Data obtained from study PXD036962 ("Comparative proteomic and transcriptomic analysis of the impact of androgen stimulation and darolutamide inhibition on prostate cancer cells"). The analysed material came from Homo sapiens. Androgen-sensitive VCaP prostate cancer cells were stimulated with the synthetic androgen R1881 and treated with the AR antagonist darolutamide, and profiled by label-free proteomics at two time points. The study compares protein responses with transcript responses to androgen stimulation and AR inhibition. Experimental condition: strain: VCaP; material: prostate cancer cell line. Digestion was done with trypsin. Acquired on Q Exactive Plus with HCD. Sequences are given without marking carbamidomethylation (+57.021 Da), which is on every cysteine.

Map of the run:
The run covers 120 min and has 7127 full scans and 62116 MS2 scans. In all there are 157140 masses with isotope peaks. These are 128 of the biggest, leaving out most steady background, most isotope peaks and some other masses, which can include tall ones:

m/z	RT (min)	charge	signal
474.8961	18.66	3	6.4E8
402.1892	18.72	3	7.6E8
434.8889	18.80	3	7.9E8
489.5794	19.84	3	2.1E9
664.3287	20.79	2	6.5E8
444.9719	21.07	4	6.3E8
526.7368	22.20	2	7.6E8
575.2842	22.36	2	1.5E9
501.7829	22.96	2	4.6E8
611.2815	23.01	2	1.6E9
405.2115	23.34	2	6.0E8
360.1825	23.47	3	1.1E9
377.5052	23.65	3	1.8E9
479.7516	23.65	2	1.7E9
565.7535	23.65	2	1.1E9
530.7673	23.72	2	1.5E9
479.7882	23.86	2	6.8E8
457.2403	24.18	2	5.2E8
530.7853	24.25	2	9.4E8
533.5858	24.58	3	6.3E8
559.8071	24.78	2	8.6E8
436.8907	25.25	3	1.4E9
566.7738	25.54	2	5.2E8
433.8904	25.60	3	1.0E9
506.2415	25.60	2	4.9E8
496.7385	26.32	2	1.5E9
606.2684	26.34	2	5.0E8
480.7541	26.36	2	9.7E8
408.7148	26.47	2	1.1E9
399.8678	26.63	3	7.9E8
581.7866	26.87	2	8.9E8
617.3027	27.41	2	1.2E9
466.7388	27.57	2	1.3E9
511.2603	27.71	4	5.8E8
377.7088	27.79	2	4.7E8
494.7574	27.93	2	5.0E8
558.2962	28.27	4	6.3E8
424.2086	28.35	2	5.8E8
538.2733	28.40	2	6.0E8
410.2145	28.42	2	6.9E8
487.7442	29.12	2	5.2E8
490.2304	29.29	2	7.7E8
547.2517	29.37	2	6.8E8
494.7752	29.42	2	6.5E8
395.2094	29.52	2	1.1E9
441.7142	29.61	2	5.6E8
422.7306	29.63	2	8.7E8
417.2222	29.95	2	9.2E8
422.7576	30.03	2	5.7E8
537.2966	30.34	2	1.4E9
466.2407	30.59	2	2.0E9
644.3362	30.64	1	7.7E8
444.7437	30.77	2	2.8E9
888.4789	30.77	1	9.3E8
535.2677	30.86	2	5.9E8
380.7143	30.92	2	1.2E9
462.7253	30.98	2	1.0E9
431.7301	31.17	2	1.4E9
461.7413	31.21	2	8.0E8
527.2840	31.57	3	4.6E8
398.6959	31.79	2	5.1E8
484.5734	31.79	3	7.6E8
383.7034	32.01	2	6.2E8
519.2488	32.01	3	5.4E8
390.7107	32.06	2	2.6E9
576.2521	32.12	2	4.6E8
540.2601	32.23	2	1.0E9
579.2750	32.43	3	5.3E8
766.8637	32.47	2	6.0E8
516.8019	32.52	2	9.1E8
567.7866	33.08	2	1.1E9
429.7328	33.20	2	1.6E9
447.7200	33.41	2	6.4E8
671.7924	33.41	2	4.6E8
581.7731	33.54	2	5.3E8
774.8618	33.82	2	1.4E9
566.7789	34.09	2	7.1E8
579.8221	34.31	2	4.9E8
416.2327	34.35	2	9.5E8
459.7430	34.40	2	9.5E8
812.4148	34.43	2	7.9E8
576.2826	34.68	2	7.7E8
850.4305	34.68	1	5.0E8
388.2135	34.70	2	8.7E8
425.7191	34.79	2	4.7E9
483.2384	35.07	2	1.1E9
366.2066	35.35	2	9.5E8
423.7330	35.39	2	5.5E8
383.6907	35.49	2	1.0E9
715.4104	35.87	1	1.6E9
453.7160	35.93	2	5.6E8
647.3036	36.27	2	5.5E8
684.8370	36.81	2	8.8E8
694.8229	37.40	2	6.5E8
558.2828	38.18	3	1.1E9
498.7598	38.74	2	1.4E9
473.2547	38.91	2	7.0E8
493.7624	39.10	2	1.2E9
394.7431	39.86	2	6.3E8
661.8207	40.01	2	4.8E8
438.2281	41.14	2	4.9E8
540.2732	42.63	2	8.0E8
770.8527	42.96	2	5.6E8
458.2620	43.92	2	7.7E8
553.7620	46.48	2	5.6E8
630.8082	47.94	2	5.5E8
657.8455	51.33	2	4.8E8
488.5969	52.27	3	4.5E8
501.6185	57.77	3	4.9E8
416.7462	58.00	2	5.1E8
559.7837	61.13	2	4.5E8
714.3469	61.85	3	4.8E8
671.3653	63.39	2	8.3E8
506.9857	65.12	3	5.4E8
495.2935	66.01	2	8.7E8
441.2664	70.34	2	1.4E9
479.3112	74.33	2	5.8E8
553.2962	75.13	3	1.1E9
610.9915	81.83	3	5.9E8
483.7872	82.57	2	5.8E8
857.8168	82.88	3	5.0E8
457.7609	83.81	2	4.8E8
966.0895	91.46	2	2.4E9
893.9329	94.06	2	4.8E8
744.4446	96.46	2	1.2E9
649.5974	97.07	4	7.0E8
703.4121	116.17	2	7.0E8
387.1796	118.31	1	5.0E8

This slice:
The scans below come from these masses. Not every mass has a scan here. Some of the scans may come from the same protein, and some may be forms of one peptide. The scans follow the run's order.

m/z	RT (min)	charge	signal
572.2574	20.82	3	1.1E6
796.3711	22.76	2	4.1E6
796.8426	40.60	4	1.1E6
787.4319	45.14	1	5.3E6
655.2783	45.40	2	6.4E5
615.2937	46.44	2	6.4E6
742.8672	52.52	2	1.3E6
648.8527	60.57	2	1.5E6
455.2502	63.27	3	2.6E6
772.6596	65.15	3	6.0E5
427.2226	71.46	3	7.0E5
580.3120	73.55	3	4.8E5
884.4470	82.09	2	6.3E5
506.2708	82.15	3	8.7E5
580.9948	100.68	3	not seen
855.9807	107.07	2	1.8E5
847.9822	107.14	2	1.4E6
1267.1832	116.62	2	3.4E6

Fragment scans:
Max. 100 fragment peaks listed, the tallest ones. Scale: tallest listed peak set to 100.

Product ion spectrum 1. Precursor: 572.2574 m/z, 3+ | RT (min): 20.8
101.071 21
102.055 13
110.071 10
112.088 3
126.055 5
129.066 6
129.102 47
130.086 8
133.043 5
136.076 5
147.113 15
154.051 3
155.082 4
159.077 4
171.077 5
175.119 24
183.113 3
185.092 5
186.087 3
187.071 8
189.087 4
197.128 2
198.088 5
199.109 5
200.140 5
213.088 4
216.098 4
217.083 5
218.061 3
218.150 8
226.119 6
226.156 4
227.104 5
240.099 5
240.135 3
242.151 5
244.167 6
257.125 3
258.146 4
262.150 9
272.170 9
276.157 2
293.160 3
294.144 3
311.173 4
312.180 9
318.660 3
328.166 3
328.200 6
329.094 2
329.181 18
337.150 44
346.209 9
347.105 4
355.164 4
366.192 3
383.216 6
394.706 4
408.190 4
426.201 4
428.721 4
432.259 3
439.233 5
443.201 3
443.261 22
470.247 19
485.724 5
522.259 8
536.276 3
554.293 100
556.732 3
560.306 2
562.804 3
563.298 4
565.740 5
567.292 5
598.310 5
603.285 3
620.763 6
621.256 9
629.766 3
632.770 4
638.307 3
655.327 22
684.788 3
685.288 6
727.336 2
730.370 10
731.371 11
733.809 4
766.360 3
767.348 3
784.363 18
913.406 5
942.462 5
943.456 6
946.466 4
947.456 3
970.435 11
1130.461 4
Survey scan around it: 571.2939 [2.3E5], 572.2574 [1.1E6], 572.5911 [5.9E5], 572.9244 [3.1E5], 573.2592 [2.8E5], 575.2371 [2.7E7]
Matched peaks: 175.119 y1+ +R, 312.180 y2+ +H, 383.216 y3+ +A, 470.247 y4+ +S, 598.310 y5+ +Q, 655.327 y6+ +G, 328.166 y6++, 784.363 y7+ +E, 913.406 y8+ +E, 970.435 y9+ +G, 485.724 y9++, 1130.461 y10+ +C, 565.740 y10++, 629.766 y11++ +Q, 216.098 b2+ +QS, 329.181 b3+ +L, 366.192 y3-NH3+, 638.307 y6-NH3+, 766.360 y7-H2O+, 767.348 y7-NH3+, 556.732 y10-H2O++, 620.763 y11-H2O++, 621.256 y11-NH3++, 684.788 y12-H2O++, 685.288 y12-NH3++, 198.088 b2-H2O+, 311.173 b3-H2O+, 439.233 b4-H2O+, 567.292 b5-H2O+, 101.071 a1+, 329.094 int. CGE-H2O, 347.105 int. CGE, 102.055 imm. E, 110.071 imm. H, 112.088 imm. R-NH3, 133.043 imm. C(cam)
Peptide call: QSLQQCGEEGQSAHR
Estimated probability: 99%
From: Rho family-interacting cell polarization regulator 1 (RIPOR1, Q6ZS17)

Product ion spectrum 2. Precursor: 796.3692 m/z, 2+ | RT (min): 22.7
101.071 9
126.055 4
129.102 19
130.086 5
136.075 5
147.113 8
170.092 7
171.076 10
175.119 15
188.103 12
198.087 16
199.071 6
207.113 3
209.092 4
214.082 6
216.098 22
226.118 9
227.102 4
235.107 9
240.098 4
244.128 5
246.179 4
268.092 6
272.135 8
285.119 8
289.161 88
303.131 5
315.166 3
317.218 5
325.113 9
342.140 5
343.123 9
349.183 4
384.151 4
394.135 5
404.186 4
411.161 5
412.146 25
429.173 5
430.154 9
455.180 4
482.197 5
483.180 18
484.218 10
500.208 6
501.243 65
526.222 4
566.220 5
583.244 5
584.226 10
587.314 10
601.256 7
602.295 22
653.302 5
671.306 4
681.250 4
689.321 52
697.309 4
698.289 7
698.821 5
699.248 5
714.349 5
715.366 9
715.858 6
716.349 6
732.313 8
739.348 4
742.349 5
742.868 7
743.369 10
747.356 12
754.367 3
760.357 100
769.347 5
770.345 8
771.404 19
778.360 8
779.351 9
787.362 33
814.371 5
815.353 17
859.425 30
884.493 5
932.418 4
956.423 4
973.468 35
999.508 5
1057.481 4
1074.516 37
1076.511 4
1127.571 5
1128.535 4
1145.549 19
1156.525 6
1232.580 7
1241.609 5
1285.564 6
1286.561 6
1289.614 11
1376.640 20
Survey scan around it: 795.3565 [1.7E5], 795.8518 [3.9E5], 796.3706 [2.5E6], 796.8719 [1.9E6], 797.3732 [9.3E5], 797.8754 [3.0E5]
Matched peaks: 175.119 y1+ +R, 289.161 y2+ +N, 404.186 y3+ +D, 501.243 y4+ +P, 689.321 y6+ +ST, 760.357 y7+ +A, 859.425 y8+ +V, 973.468 y9+ +N, 1074.516 y10+ +T, 1145.549 y11+ +A, 1232.580 y12+ +S, 1289.614 y13+ +G, 1376.640 y14+ +S, 216.098 b2+ +QS, 303.131 b3+ +S, 272.135 y2-NH3+, 484.218 y4-NH3+, 671.306 y6-H2O+, 742.349 y7-H2O+, 1057.481 y10-NH3+, 1128.535 y11-NH3+, 198.087 b2-H2O+, 199.071 b2-NH3+, 285.119 b3-H2O+, 342.140 b4-H2O+, 343.123 b4-NH3+, 429.173 b5-H2O+, 430.154 b5-NH3+, 500.208 b6-H2O+, 601.256 b7-H2O+, 814.371 b9-H2O+, 815.353 b9-NH3+, 1285.564 b14-H2O+, 101.071 a1+, 188.103 a2+, 787.362 precursor-H2O++, 315.166 int. TNV, 1286.561 b14-H2O+ iso1
Peptide call: QSSGSATNVASTPDNR
Estimated probability: 99%
From: CLIP-associating protein 1 (CLASP1, Q7Z460)

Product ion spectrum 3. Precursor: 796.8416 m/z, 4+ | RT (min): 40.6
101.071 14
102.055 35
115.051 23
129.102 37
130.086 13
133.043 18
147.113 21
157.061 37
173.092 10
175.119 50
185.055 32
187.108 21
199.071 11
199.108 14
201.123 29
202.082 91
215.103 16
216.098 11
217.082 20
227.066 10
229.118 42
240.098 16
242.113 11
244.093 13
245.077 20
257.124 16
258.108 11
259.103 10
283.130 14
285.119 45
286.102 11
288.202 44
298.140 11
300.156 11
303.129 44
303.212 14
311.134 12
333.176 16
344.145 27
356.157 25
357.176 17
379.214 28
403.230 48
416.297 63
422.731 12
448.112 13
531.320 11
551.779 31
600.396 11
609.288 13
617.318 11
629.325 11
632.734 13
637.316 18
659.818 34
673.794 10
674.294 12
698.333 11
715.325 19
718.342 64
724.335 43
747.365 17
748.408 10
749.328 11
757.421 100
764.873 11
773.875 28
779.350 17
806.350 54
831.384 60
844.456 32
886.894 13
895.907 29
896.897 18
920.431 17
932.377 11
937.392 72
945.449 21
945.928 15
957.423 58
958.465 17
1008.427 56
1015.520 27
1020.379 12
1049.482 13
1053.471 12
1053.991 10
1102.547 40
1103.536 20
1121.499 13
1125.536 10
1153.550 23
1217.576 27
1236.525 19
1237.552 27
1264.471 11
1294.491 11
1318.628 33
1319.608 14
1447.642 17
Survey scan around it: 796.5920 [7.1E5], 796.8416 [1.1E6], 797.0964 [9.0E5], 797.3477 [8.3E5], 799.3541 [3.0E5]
Matched peaks: 147.113 y1+ +K, 303.212 y2+ +R, 416.297 y3+ +L, 531.320 y4+ +D, 757.421 y6+ +PE, 379.214 y6++, 844.456 y7+ +S, 422.731 y7++, 1015.520 y9+ +GN, 1102.547 y10+ +S, 551.779 y10++, 1217.576 y11+ +D, 609.288 y11++, 1318.628 y12+ +T, 659.818 y12++, 1447.642 y13+ +E, 724.335 y13++, 773.875 y14++ +V, 831.384 y15++ +D, 895.907 y16++ +E, 945.449 y17++ +V, 1053.471 y19++ +SE, 937.392 y25+++, 202.082 b2+ +SN, 303.129 b3+ +T, 1294.491 b12+, 129.102 y1-H2O+, 130.086 y1-NH3+, 715.325 y13-H2O++, 764.873 y14-H2O++, 886.894 y16-H2O++, 185.055 b2-NH3+, 285.119 b3-H2O+, 286.102 b3-NH3+, 356.157 b4-H2O+, 173.092 int. TA, 187.108 int. DV-CO, 199.071 int. ES-H2O, 201.123 int. EV-CO, 215.103 int. DV, 216.098 int. NT, 217.082 int. ES, 227.066 int. ED-H2O, 229.118 int. EV, 245.077 int. ED, 259.103 int. SGN, 344.145 int. VED, 448.112 int. CDGD, 102.055 imm. E, 133.043 imm. C(cam)
Peptide call: SNTACDGDKESEVEDVETDSGNSPEDLRK selected as M+1
Estimated probability: 99%
From: Mesoderm induction early response protein 3 (MIER3, Q7Z3K6)

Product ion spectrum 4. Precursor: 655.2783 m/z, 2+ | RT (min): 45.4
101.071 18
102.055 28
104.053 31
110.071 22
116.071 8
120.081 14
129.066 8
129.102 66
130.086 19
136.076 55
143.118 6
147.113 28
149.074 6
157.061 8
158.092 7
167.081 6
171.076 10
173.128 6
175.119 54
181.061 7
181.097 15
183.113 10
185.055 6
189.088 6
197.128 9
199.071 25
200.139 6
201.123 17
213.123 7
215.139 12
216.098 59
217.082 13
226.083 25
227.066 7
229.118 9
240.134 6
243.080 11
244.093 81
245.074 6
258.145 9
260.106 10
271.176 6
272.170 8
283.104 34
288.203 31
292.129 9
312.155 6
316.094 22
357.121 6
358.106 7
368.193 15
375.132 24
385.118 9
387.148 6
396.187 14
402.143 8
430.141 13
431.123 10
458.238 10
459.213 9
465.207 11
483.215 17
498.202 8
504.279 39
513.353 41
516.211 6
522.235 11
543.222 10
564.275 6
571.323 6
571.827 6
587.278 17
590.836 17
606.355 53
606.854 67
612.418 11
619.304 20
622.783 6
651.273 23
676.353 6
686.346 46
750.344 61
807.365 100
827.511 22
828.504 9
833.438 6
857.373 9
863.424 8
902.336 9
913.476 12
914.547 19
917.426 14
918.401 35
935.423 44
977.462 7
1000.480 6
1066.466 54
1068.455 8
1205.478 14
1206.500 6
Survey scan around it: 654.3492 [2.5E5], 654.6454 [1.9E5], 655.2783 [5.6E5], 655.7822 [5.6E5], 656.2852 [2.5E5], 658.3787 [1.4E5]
Matched peaks: 175.119 y1+ +R, 288.203 y2+ +L, 504.279 y4+ +SE, 619.304 y5+ +D, 750.344 y6+ +M, 807.365 y7+ +G, 935.423 y8+ +Q, 1066.466 y9+ +M, 244.093 b2+ +NE, 375.132 b3+ +M, 158.092 y1-NH3+, 271.176 y2-NH3+, 918.401 y8-NH3+, 459.213 y8-H2O++, 226.083 b2-H2O+, 227.066 b2-NH3+, 357.121 b3-H2O+, 358.106 b3-NH3+, 216.098 a2+, 101.071 imm. Q, 102.055 imm. E, 104.053 imm. M
Peptide call: NEMQGMDSELR
Estimated probability: 99%
From: Endoribonuclease Dicer (DICER1, Q9UPY3)

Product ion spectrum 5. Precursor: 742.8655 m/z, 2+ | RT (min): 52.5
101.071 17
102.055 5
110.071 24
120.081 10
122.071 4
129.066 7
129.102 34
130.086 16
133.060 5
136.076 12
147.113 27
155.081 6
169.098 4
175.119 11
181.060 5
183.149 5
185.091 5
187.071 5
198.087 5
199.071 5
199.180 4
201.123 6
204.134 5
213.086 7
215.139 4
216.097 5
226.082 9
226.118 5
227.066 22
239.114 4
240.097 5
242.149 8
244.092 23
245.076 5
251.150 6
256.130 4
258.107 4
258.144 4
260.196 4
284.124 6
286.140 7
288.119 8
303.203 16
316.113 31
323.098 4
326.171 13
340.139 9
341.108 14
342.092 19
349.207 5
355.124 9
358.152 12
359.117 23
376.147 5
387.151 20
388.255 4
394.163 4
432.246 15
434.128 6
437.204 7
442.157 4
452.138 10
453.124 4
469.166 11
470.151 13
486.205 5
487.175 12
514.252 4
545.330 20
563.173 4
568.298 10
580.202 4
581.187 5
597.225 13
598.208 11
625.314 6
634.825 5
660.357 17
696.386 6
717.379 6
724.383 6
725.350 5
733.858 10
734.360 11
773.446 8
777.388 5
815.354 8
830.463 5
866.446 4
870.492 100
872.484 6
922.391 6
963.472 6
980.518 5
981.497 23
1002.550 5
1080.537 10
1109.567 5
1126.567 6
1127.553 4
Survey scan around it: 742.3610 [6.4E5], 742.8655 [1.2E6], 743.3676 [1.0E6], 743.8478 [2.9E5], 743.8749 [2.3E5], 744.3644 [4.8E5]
Matched peaks: 147.113 y1+ +K, 303.203 y3+ +GV, 432.246 y4+ +E, 545.330 y5+ +L, 660.357 y6+ +D, 773.446 y7+ +L, 870.492 y8+ +P, 244.092 b2+ +QD, 359.117 b3+ +D, 487.175 b4+ +Q, 129.102 y1-H2O+, 130.086 y1-NH3+, 226.082 b2-H2O+, 227.066 b2-NH3+, 341.108 b3-H2O+, 342.092 b3-NH3+, 469.166 b4-H2O+, 470.151 b4-NH3+, 597.225 b5-H2O+, 598.208 b5-NH3+, 922.391 b8-H2O+, 101.071 a1+, 216.097 a2+, 733.858 precursor-H2O++, 734.360 precursor-NH3++, 187.071 int. EG, 226.118 int. QP, 286.140 int. EGV, 326.171 int. PLD, 568.298 int. PLDLE, 625.314 int. PLDLEG, 102.055 imm. E
Peptide call: QDDQQPLDLEGVK
Estimated probability: 99%
From: Histone-lysine N-methyltransferase 2A (KMT2A, Q03164)

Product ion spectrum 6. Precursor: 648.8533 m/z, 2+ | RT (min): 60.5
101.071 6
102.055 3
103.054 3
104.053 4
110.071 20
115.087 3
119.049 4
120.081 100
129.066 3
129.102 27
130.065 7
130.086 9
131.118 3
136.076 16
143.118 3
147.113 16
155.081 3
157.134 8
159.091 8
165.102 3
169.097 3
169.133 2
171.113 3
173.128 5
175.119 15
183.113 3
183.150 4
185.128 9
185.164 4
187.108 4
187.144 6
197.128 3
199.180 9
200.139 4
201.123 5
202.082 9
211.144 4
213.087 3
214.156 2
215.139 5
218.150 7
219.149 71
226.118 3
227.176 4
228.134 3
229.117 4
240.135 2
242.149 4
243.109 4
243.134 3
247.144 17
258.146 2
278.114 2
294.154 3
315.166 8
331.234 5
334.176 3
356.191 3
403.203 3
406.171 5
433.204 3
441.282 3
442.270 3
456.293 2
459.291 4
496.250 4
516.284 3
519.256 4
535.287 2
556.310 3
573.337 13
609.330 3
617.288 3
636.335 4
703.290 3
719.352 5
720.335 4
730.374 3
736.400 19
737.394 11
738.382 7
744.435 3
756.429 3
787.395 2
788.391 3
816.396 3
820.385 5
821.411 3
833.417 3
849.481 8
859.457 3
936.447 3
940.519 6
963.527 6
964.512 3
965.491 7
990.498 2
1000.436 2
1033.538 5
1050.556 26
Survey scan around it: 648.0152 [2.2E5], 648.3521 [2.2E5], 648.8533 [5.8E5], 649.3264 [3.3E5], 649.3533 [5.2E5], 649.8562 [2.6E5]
Matched peaks: 147.113 y1+ +K, 218.150 y2+ +A, 331.234 y3+ +L, 459.291 y4+ +Q, 573.337 y5+ +N, 736.400 y6+ +Y, 849.481 y7+ +L, 963.527 y8+ +N, 1050.556 y9+ +S, 247.144 b2+ +FV, 334.176 b3+ +S, 129.102 y1-H2O+, 130.086 y1-NH3+, 200.139 y2-H2O+, 201.123 y2-NH3+, 441.282 y4-H2O+, 442.270 y4-NH3+, 556.310 y5-NH3+, 1033.538 y9-NH3+, 219.149 a2+, 157.134 int. LA-CO, 169.097 int. VS-H2O, 185.128 int. LA, 187.108 int. VS, 202.082 int. SN, 214.156 int. QL-CO, 228.134 int. NL, 242.149 int. QL, 243.109 int. NQ, 278.114 int. YN, 315.166 int. SNL, 356.191 int. NQL, 406.171 int. YNQ, 519.256 int. LYNQ, 101.071 imm. Q, 120.081 imm. F, 136.076 imm. Y
Peptide call: FVSNLYNQLAK
Estimated probability: 99%
From: Rho GTPase-activating protein 35 (ARHGAP35, Q9NRY4)

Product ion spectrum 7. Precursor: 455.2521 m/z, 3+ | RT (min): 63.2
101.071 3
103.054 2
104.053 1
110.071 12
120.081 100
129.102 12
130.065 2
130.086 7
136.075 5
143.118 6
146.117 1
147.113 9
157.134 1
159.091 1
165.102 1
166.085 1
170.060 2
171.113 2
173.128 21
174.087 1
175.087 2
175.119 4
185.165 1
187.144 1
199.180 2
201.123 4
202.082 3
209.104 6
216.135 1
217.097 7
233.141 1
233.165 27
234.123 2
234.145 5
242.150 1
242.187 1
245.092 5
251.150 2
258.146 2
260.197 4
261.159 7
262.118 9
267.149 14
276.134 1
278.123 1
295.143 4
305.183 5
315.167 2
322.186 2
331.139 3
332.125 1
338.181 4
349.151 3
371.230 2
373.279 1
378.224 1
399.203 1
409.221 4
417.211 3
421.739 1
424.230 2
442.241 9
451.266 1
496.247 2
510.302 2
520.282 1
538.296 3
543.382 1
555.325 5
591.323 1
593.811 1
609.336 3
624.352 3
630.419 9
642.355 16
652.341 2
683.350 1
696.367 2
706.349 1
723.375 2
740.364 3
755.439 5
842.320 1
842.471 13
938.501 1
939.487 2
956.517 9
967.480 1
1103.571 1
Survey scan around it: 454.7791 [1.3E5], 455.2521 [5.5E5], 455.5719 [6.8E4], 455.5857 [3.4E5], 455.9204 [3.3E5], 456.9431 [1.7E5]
Matched peaks: 147.113 y1+ +K, 234.145 y2+ +S, 305.183 y3+ +A, 442.241 y4+ +H, 555.325 y5+ +L, 642.355 y6+ +S, 755.439 y7+ +L, 378.224 y7++, 842.471 y8+ +S, 421.739 y8++, 956.517 y9+ +N, 261.159 b2+ +IF, 129.102 y1-H2O+, 130.086 y1-NH3+, 216.135 y2-H2O+, 424.230 y4-H2O+, 538.296 y5-NH3+, 624.352 y6-H2O+, 938.501 y9-H2O+, 939.487 y9-NH3+, 233.165 a2+, 173.128 int. SL-CO, 174.087 int. NS-CO, 201.123 int. SL, 202.082 int. NS, 209.104 int. HA, 234.123 int. FN-CO, 251.150 int. LH, 262.118 int. FN, 267.149 int. FF-CO, 295.143 int. FF, 315.167 int. NSL, 322.186 int. LHA, 331.139 int. FNS-H2O, 338.181 int. SLH, 349.151 int. FNS, 409.221 int. SLHA, 451.266 int. LSLH, 110.071 imm. H, 120.081 imm. F
Peptide call: IFFNSLSLHASK
Estimated probability: 99%
From: Conserved oligomeric Golgi complex subunit 6 (COG6, Q9Y2V7)

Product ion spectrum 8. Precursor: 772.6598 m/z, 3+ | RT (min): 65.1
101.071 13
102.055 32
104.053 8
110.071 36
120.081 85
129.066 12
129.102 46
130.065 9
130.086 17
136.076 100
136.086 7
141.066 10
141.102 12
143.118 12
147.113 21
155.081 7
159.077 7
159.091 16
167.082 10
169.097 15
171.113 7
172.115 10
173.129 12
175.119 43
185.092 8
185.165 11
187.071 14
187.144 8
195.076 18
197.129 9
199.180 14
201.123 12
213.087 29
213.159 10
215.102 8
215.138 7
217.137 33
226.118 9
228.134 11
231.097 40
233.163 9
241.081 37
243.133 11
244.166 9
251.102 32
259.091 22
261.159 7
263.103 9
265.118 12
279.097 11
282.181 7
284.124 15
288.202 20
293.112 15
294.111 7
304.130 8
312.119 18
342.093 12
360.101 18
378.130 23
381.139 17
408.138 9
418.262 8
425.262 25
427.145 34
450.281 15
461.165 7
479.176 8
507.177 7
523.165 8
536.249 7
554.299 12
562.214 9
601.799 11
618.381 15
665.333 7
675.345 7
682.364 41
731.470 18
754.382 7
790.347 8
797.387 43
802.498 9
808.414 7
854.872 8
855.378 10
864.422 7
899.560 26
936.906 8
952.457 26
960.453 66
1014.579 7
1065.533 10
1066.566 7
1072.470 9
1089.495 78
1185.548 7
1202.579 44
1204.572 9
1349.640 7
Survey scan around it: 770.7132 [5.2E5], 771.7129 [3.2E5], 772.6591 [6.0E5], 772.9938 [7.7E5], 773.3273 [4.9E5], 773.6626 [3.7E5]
Matched peaks: 175.119 y1+ +R, 288.202 y2+ +I, 425.262 y3+ +H, 554.299 y4+ +E, 682.364 y5+ +Q, 797.387 y6+ +D, 960.453 y7+ +Y, 1089.495 y8+ +E, 1202.579 y9+ +L, 601.799 y9++, 1349.640 y10+ +F, 790.347 y12++ +DD, 854.872 y13++ +E, 259.091 b2+ +EE, 665.333 y5-NH3+, 1072.470 y8-NH3+, 536.249 y8-H2O++, 1185.548 y9-NH3+, 241.081 b2-H2O+, 312.119 b3-H2O+, 427.145 b4-H2O+, 102.055 a1+, 231.097 a2+, 159.077 int. AD-CO, 187.071 int. AD, 215.138 int. LE-CO, 233.163 int. FL-CO, 243.133 int. LE, 251.102 int. DY-CO, 261.159 int. FL, 263.103 int. DF, 265.118 int. YE-CO, 279.097 int. DY, 293.112 int. YE, 342.093 int. EDD-H2O, 360.101 int. EDD, 378.130 int. DDF, 408.138 int. DYE, 479.176 int. EADY, 523.165 int. DYED, 101.071 imm. Q, 110.071 imm. H, 120.081 imm. F, 136.076 imm. Y, 855.378 y13++ iso1
Peptide call: EEADYEDDFLEYDQEHIR
Estimated probability: 99%
From: Endoribonuclease Dicer (DICER1, Q9UPY3)

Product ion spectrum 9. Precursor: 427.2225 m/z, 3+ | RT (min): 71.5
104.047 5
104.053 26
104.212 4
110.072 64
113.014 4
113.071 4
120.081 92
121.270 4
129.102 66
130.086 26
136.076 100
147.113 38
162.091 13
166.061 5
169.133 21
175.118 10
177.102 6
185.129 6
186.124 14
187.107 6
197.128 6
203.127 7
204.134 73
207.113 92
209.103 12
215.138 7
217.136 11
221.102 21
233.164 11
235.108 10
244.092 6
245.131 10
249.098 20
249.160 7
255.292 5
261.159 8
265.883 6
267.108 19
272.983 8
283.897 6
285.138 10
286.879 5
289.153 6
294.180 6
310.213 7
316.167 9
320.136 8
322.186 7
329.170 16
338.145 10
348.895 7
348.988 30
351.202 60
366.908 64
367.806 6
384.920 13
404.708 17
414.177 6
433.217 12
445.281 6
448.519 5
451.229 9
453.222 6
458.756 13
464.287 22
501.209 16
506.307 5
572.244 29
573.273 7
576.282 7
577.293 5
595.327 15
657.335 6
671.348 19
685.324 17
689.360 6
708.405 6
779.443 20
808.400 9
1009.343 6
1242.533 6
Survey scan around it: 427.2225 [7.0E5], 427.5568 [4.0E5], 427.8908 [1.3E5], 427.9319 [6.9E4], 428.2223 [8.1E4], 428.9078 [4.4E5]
Matched peaks: 147.113 y1+ +K, 204.134 y2+ +G, 351.202 y3+ +F, 464.287 y4+ +L, 595.327 y5+ +M, 708.405 y6+ +L, 779.443 y7+ +A, 458.756 y8++ +H, 235.108 b2+ +SF, 501.209 b4+ +EH, 572.244 b5+ +A, 685.324 b6+ +L, 129.102 y1-H2O+, 130.086 y1-NH3+, 186.124 y2-H2O+, 187.107 y2-NH3+, 207.113 a2+, 657.335 a6+, 185.129 int. AL, 209.103 int. HA, 217.136 int. LM-CO, 233.164 int. LF-CO, 245.131 int. LM, 249.098 int. EH-H2O, 261.159 int. LF, 267.108 int. EH, 316.167 int. ALM, 320.136 int. EHA-H2O, 322.186 int. HAL, 338.145 int. EHA, 414.177 int. FEH, 451.229 int. EHAL, 104.053 imm. M, 110.072 imm. H, 120.081 imm. F
Peptide call: SFEHALMLFGK
Estimated probability: 99%
From: Mesoderm induction early response protein 3 (MIER3, Q7Z3K6)

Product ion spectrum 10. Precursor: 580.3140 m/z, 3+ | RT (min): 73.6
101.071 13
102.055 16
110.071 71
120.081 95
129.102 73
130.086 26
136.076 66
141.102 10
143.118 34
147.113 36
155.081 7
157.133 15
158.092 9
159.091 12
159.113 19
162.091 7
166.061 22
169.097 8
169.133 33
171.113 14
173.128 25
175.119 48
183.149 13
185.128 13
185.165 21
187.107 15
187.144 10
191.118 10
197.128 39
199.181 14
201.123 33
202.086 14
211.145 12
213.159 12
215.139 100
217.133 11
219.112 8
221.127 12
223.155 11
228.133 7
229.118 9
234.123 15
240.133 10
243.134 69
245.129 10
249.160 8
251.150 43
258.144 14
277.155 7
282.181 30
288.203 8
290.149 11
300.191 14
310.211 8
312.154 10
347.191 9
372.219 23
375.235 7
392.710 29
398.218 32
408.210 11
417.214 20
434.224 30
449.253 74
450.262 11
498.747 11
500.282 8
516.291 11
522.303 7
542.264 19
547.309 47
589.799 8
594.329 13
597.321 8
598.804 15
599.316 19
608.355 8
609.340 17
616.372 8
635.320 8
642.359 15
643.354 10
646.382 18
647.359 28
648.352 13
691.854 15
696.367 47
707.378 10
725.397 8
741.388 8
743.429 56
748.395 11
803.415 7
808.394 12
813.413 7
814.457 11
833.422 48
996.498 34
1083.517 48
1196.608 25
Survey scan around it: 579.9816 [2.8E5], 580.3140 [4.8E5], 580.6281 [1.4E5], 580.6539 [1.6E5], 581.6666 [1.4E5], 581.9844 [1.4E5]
Matched peaks: 175.119 y1+ +R, 288.203 y2+ +I, 375.235 y3+ +S, 522.303 y4+ +F, 609.340 y5+ +S, 696.367 y6+ +S, 833.422 y7+ +H, 417.214 y7++, 996.498 y8+ +Y, 498.747 y8++, 1083.517 y9+ +S, 542.264 y9++, 1196.608 y10+ +L, 598.804 y10++, 691.854 y12++ +SV, 748.395 y13++ +L, 243.134 b2+ +IE, 158.092 y1-NH3+, 408.210 y7-H2O++, 589.799 y10-H2O++, 215.139 a2+, 282.181 int. LSV-H2O, 300.191 int. LSV, 102.055 imm. E, 110.071 imm. H, 120.081 imm. F, 136.076 imm. Y
Peptide call: IELSVLSYHSSFSIR selected as M+1
Estimated probability: 99%
From: Rho GTPase-activating protein 35 (ARHGAP35, Q9NRY4)

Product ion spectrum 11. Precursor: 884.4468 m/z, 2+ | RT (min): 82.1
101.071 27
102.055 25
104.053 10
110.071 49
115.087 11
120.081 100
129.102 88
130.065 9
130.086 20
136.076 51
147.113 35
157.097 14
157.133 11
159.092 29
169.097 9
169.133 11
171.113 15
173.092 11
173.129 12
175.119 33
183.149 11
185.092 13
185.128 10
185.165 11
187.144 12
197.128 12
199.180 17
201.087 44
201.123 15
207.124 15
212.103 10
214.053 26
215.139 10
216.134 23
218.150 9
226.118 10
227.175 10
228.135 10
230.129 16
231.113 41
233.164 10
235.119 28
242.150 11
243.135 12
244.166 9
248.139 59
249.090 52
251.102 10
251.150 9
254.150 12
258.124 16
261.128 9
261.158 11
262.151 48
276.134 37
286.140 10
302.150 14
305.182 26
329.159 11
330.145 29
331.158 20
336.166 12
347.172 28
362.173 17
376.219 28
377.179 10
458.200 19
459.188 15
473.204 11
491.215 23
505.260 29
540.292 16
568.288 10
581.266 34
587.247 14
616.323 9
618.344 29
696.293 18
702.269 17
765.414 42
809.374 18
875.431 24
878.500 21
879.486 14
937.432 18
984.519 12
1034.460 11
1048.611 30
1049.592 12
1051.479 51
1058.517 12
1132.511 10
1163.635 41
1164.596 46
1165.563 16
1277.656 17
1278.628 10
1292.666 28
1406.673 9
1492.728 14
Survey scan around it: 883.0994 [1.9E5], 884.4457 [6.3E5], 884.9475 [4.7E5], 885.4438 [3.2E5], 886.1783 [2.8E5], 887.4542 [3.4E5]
Matched peaks: no assignments
Peptide call: no peptide assigned

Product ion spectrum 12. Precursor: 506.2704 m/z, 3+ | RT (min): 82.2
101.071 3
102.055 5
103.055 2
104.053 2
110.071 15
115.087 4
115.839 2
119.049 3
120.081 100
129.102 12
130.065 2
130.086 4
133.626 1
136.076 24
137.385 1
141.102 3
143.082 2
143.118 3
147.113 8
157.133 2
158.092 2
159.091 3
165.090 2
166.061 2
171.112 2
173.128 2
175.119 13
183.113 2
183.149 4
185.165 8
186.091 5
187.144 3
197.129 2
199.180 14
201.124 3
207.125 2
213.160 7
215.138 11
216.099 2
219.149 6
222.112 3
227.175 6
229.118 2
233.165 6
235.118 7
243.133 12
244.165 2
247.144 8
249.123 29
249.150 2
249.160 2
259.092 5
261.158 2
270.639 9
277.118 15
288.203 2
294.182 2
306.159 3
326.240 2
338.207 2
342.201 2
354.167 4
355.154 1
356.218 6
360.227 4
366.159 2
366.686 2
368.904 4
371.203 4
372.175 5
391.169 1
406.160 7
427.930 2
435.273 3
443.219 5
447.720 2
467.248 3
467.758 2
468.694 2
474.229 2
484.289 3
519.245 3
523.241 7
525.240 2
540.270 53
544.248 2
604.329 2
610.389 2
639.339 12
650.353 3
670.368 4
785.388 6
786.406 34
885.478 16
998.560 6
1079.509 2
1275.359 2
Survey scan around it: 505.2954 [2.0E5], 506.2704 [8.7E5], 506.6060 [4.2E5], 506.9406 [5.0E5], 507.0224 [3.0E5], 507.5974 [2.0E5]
Matched peaks: 175.119 y1+ +R, 306.159 y2+ +M, 443.219 y3+ +H, 222.112 y3++, 540.270 y4+ +P, 270.639 y4++, 639.339 y5+ +V, 786.406 y6+ +F, 885.478 y7+ +V, 998.560 y8+ +L, 277.118 b2+ +FE, 406.160 b3+ +E, 519.245 b4+ +L, 158.092 y1-NH3+, 523.241 y4-NH3+, 249.123 a2+, 185.165 int. LV-CO, 197.129 int. VP, 199.180 int. LL-CO, 207.125 int. PH-CO, 213.160 int. LV, 215.138 int. EL-CO, 219.149 int. VF-CO, 227.175 int. LL, 235.118 int. PH, 243.133 int. EL, 247.144 int. VF, 259.092 int. EE, 338.207 int. ELL-H2O, 354.167 int. EEL-H2O, 356.218 int. ELL, 360.227 int. LVF, 366.159 int. PHM, 372.175 int. EEL, 102.055 imm. E, 104.053 imm. M, 110.071 imm. H, 120.081 imm. F
Peptide call: FEELLVFVPHMR
Estimated probability: 99%
From: Beta-1,4-galactosyltransferase 7 (B4GALT7, Q9UBV7)

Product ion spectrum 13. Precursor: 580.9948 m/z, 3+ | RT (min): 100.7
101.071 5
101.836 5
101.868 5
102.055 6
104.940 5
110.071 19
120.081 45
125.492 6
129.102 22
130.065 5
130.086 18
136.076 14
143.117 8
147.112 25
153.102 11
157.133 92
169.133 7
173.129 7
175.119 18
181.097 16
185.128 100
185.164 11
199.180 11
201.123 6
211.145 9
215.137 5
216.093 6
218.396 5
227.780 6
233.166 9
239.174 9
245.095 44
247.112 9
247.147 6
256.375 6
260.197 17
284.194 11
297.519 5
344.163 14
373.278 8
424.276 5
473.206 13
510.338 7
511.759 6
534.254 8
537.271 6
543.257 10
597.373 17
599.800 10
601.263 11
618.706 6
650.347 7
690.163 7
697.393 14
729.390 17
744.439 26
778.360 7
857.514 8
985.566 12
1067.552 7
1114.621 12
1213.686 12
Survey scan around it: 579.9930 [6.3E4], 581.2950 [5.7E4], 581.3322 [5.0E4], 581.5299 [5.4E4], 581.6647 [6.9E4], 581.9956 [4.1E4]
Matched peaks: 147.112 y1+ +K, 260.197 y2+ +L, 373.278 y3+ +L, 510.338 y4+ +H, 597.373 y5+ +S, 744.439 y6+ +F, 857.514 y7+ +L, 985.566 y8+ +Q, 1114.621 y9+ +E, 1213.686 y10+ +V, 729.390 y12++ +PM(ox), 185.128 b2+ +AL, 284.194 b3+ +V, 129.102 y1-H2O+, 130.086 y1-NH3+, 697.393 y12-CH4SO++, 157.133 a2+, 245.095 int. PM(ox), 247.112 int. M(ox)V, 344.163 int. VPM(ox), 473.206 int. PM(ox)VE, 601.263 int. PM(ox)VEQ, 101.071 imm. Q, 102.055 imm. E, 110.071 imm. H, 120.081 imm. F
Peptide call: ALVPM(ox)VEQLFSHLLK
Estimated probability: 99%
From: Huntingtin (HTT, P42858)

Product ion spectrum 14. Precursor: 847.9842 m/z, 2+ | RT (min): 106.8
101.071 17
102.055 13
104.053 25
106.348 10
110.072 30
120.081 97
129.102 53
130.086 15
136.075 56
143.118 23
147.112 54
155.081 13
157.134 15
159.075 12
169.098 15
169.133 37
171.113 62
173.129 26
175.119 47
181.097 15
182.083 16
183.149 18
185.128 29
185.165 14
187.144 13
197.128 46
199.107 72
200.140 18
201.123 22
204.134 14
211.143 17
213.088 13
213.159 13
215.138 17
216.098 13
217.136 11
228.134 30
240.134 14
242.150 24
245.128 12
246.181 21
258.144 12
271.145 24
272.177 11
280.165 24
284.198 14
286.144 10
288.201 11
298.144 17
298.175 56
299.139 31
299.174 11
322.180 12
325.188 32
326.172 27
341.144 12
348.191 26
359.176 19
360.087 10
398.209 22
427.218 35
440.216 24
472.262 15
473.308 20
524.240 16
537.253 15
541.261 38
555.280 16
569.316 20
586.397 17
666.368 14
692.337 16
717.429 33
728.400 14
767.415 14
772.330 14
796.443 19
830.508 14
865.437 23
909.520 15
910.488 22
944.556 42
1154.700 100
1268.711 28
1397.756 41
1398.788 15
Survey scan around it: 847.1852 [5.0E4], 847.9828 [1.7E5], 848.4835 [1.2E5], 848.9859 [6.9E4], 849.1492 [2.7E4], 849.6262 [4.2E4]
Matched peaks: 147.112 y1+ +K, 246.181 y2+ +V, 473.308 y4+ +NI, 586.397 y5+ +L, 717.429 y6+ +M, 830.508 y7+ +I, 944.556 y8+ +N, 1154.700 y10+ +PL, 199.107 b2+ +TP, 298.175 b3+ +V, 427.218 b4+ +E, 541.261 b5+ +N, 865.437 b8+ +PLN, 129.102 y1-H2O+, 130.086 y1-NH3+, 181.097 b2-H2O+, 280.165 b3-H2O+, 524.240 b5-NH3+, 171.113 a2+, 325.188 int. NPL, 326.172 int. PVE, 341.144 int. ENP, 359.176 int. NIM, 440.216 int. PVEN, 102.055 imm. E, 104.053 imm. M
Peptide call: TPVENPLNIMLNIVK
Estimated probability: 99%
From: Pre-mRNA cleavage complex 2 protein Pcf11 (PCF11, O94913)

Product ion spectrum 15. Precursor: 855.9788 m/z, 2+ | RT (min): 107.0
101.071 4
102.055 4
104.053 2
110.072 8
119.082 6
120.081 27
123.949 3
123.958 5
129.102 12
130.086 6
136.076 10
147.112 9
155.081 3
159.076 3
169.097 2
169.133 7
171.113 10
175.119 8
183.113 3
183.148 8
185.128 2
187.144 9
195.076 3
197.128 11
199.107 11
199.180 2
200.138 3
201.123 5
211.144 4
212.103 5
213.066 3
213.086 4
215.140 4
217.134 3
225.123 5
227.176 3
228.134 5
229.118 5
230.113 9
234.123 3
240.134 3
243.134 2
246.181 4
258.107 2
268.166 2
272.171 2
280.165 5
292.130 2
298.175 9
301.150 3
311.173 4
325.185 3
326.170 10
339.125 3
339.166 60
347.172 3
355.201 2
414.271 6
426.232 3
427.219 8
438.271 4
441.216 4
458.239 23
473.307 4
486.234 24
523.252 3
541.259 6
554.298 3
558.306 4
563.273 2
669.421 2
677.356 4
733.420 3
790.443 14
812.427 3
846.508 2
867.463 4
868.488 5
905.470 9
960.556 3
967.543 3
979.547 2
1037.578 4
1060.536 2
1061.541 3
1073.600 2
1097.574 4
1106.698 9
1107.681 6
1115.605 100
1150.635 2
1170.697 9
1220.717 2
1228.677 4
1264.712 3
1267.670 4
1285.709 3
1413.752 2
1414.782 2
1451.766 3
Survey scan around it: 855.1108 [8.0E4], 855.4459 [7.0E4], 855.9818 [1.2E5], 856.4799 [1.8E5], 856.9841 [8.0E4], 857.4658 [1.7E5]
Compared with scan 14, this peptide measures about 15.99 Da heavier. Recurring here: scan 14's b2+, b3+, b4+, b5+, y1+, y2+ and y4+. Shifted by that mass: scan 14's y6+ to 733.420, y7+ to 846.508, y8+ to 960.556, y10+ to 1170.697.
Matched peaks: 147.112 y1+ +K, 246.181 y2+ +V, 473.307 y4+ +NI, 733.420 y6+ +M(ox)L, 846.508 y7+ +I, 960.556 y8+ +N, 1170.697 y10+ +PL, 199.107 b2+ +TP, 298.175 b3+ +V, 427.219 b4+ +E, 541.259 b5+ +N, 129.102 y1-H2O+, 130.086 y1-NH3+, 1106.698 y10-CH4SO+, 280.165 b3-H2O+, 523.252 b5-H2O+, 171.113 a2+, 102.055 imm. E, 104.053 imm. M
Peptide call: TPVENPLNIM(ox)LNIVK
Estimated probability: 90%
From: Pre-mRNA cleavage complex 2 protein Pcf11 (PCF11, O94913)

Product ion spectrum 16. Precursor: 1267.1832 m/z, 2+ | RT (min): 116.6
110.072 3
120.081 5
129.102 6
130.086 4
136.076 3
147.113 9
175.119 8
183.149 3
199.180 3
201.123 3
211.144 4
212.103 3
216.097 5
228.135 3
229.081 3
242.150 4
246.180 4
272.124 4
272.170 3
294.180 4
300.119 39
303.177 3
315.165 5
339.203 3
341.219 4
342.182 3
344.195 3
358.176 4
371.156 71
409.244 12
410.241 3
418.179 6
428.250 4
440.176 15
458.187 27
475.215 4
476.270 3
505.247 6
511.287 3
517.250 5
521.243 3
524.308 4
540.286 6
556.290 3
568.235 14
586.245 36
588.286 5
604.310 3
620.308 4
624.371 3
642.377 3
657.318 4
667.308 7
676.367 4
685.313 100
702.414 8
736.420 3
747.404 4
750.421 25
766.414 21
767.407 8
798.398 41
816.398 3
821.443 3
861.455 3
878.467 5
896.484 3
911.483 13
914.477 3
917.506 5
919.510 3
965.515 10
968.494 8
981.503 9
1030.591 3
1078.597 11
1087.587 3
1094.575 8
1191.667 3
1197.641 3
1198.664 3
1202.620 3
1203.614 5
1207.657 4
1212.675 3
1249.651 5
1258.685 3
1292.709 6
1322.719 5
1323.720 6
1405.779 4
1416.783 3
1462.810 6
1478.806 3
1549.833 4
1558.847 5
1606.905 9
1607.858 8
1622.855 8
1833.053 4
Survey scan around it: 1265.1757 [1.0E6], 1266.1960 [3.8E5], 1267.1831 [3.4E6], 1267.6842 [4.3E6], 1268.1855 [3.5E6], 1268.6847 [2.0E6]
Matched peaks: 147.113 y1+ +K, 246.180 y2+ +V, 409.244 y3+ +Y, 766.414 y6+ +PLM(ox), 981.503 y8+ +SQ, 1094.575 y9+ +L, 1207.657 y10+ +I, 1478.806 y13+ +GLT, 229.081 b2+ +(ac)-AD, 300.119 b3+ +A, 371.156 b4+ +A, 458.187 b5+ +S, 586.245 b6+ +Q, 685.313 b7+ +V, 798.398 b8+ +L, 911.483 b9+ +L, 968.494 b10+ +G, 129.102 y1-H2O+, 130.086 y1-NH3+, 702.414 y6-CH4SO+, 917.506 y8-CH4SO+, 1030.591 y9-CH4SO+, 440.176 b5-H2O+, 568.235 b6-H2O+, 667.308 b7-H2O+, 272.124 a3+, 657.318 a7+, 183.149 int. PL-CO, 201.123 int. LS, 211.144 int. PL, 216.097 int. SQ, 228.135 int. QV, 315.165 int. SQV, 339.203 int. QPL, 341.219 int. QVL, 358.176 int. PLM(ox), 428.250 int. SQVL, 521.243 int. PLM(ox)Y, 620.308 int. PLM(ox)YV, 136.076 imm. Y
Peptide call: (ac)-ADAASQVLLGSGLTILSQPLM(ox)YVK
Estimated probability: 99%
From: Mitochondrial carrier homolog 2 (MTCH2, Q9Y6C9)

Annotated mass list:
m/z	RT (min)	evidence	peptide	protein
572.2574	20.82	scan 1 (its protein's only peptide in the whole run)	QSLQQCGEEGQSAHR	RIPOR1 (rests on one peptide)
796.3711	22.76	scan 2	QSSGSATNVASTPDNR	CLASP1
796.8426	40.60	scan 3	SNTACDGDKESEVEDVETDSGNSPEDLRK selected as M+1	MIER3
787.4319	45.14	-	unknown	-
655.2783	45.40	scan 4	NEMQGMDSELR	DICER1
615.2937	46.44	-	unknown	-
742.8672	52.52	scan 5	QDDQQPLDLEGVK	KMT2A
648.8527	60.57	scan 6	FVSNLYNQLAK	ARHGAP35
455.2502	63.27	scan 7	IFFNSLSLHASK	COG6
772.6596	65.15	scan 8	EEADYEDDFLEYDQEHIR	DICER1
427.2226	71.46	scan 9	SFEHALMLFGK	MIER3
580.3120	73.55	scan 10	IELSVLSYHSSFSIR selected as M+1	ARHGAP35
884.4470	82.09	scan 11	unknown	-
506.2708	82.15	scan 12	FEELLVFVPHMR	B4GALT7
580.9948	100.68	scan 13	ALVPM(ox)VEQLFSHLLK	HTT
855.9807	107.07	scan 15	TPVENPLNIM(ox)LNIVK	PCF11
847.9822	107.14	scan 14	TPVENPLNIMLNIVK	PCF11
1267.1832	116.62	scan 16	(ac)-ADAASQVLLGSGLTILSQPLM(ox)YVK	MTCH2

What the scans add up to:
- Scans 3 and 9: 2 peptides of Mesoderm induction early response protein 3 (MIER3, Q7Z3K6). These scans cover residues 146-174 and 289-299 of its 550 residues.
- Scans 4 and 8: 2 peptides of Endoribonuclease Dicer (DICER1, Q9UPY3). These scans cover residues 1434-1451 and 1780-1790 of its 1922 residues.
- Scans 6 and 10: 2 peptides of Rho GTPase-activating protein 35 (ARHGAP35, Q9NRY4). These scans cover residues 180-190 and 833-847 of its 1499 residues.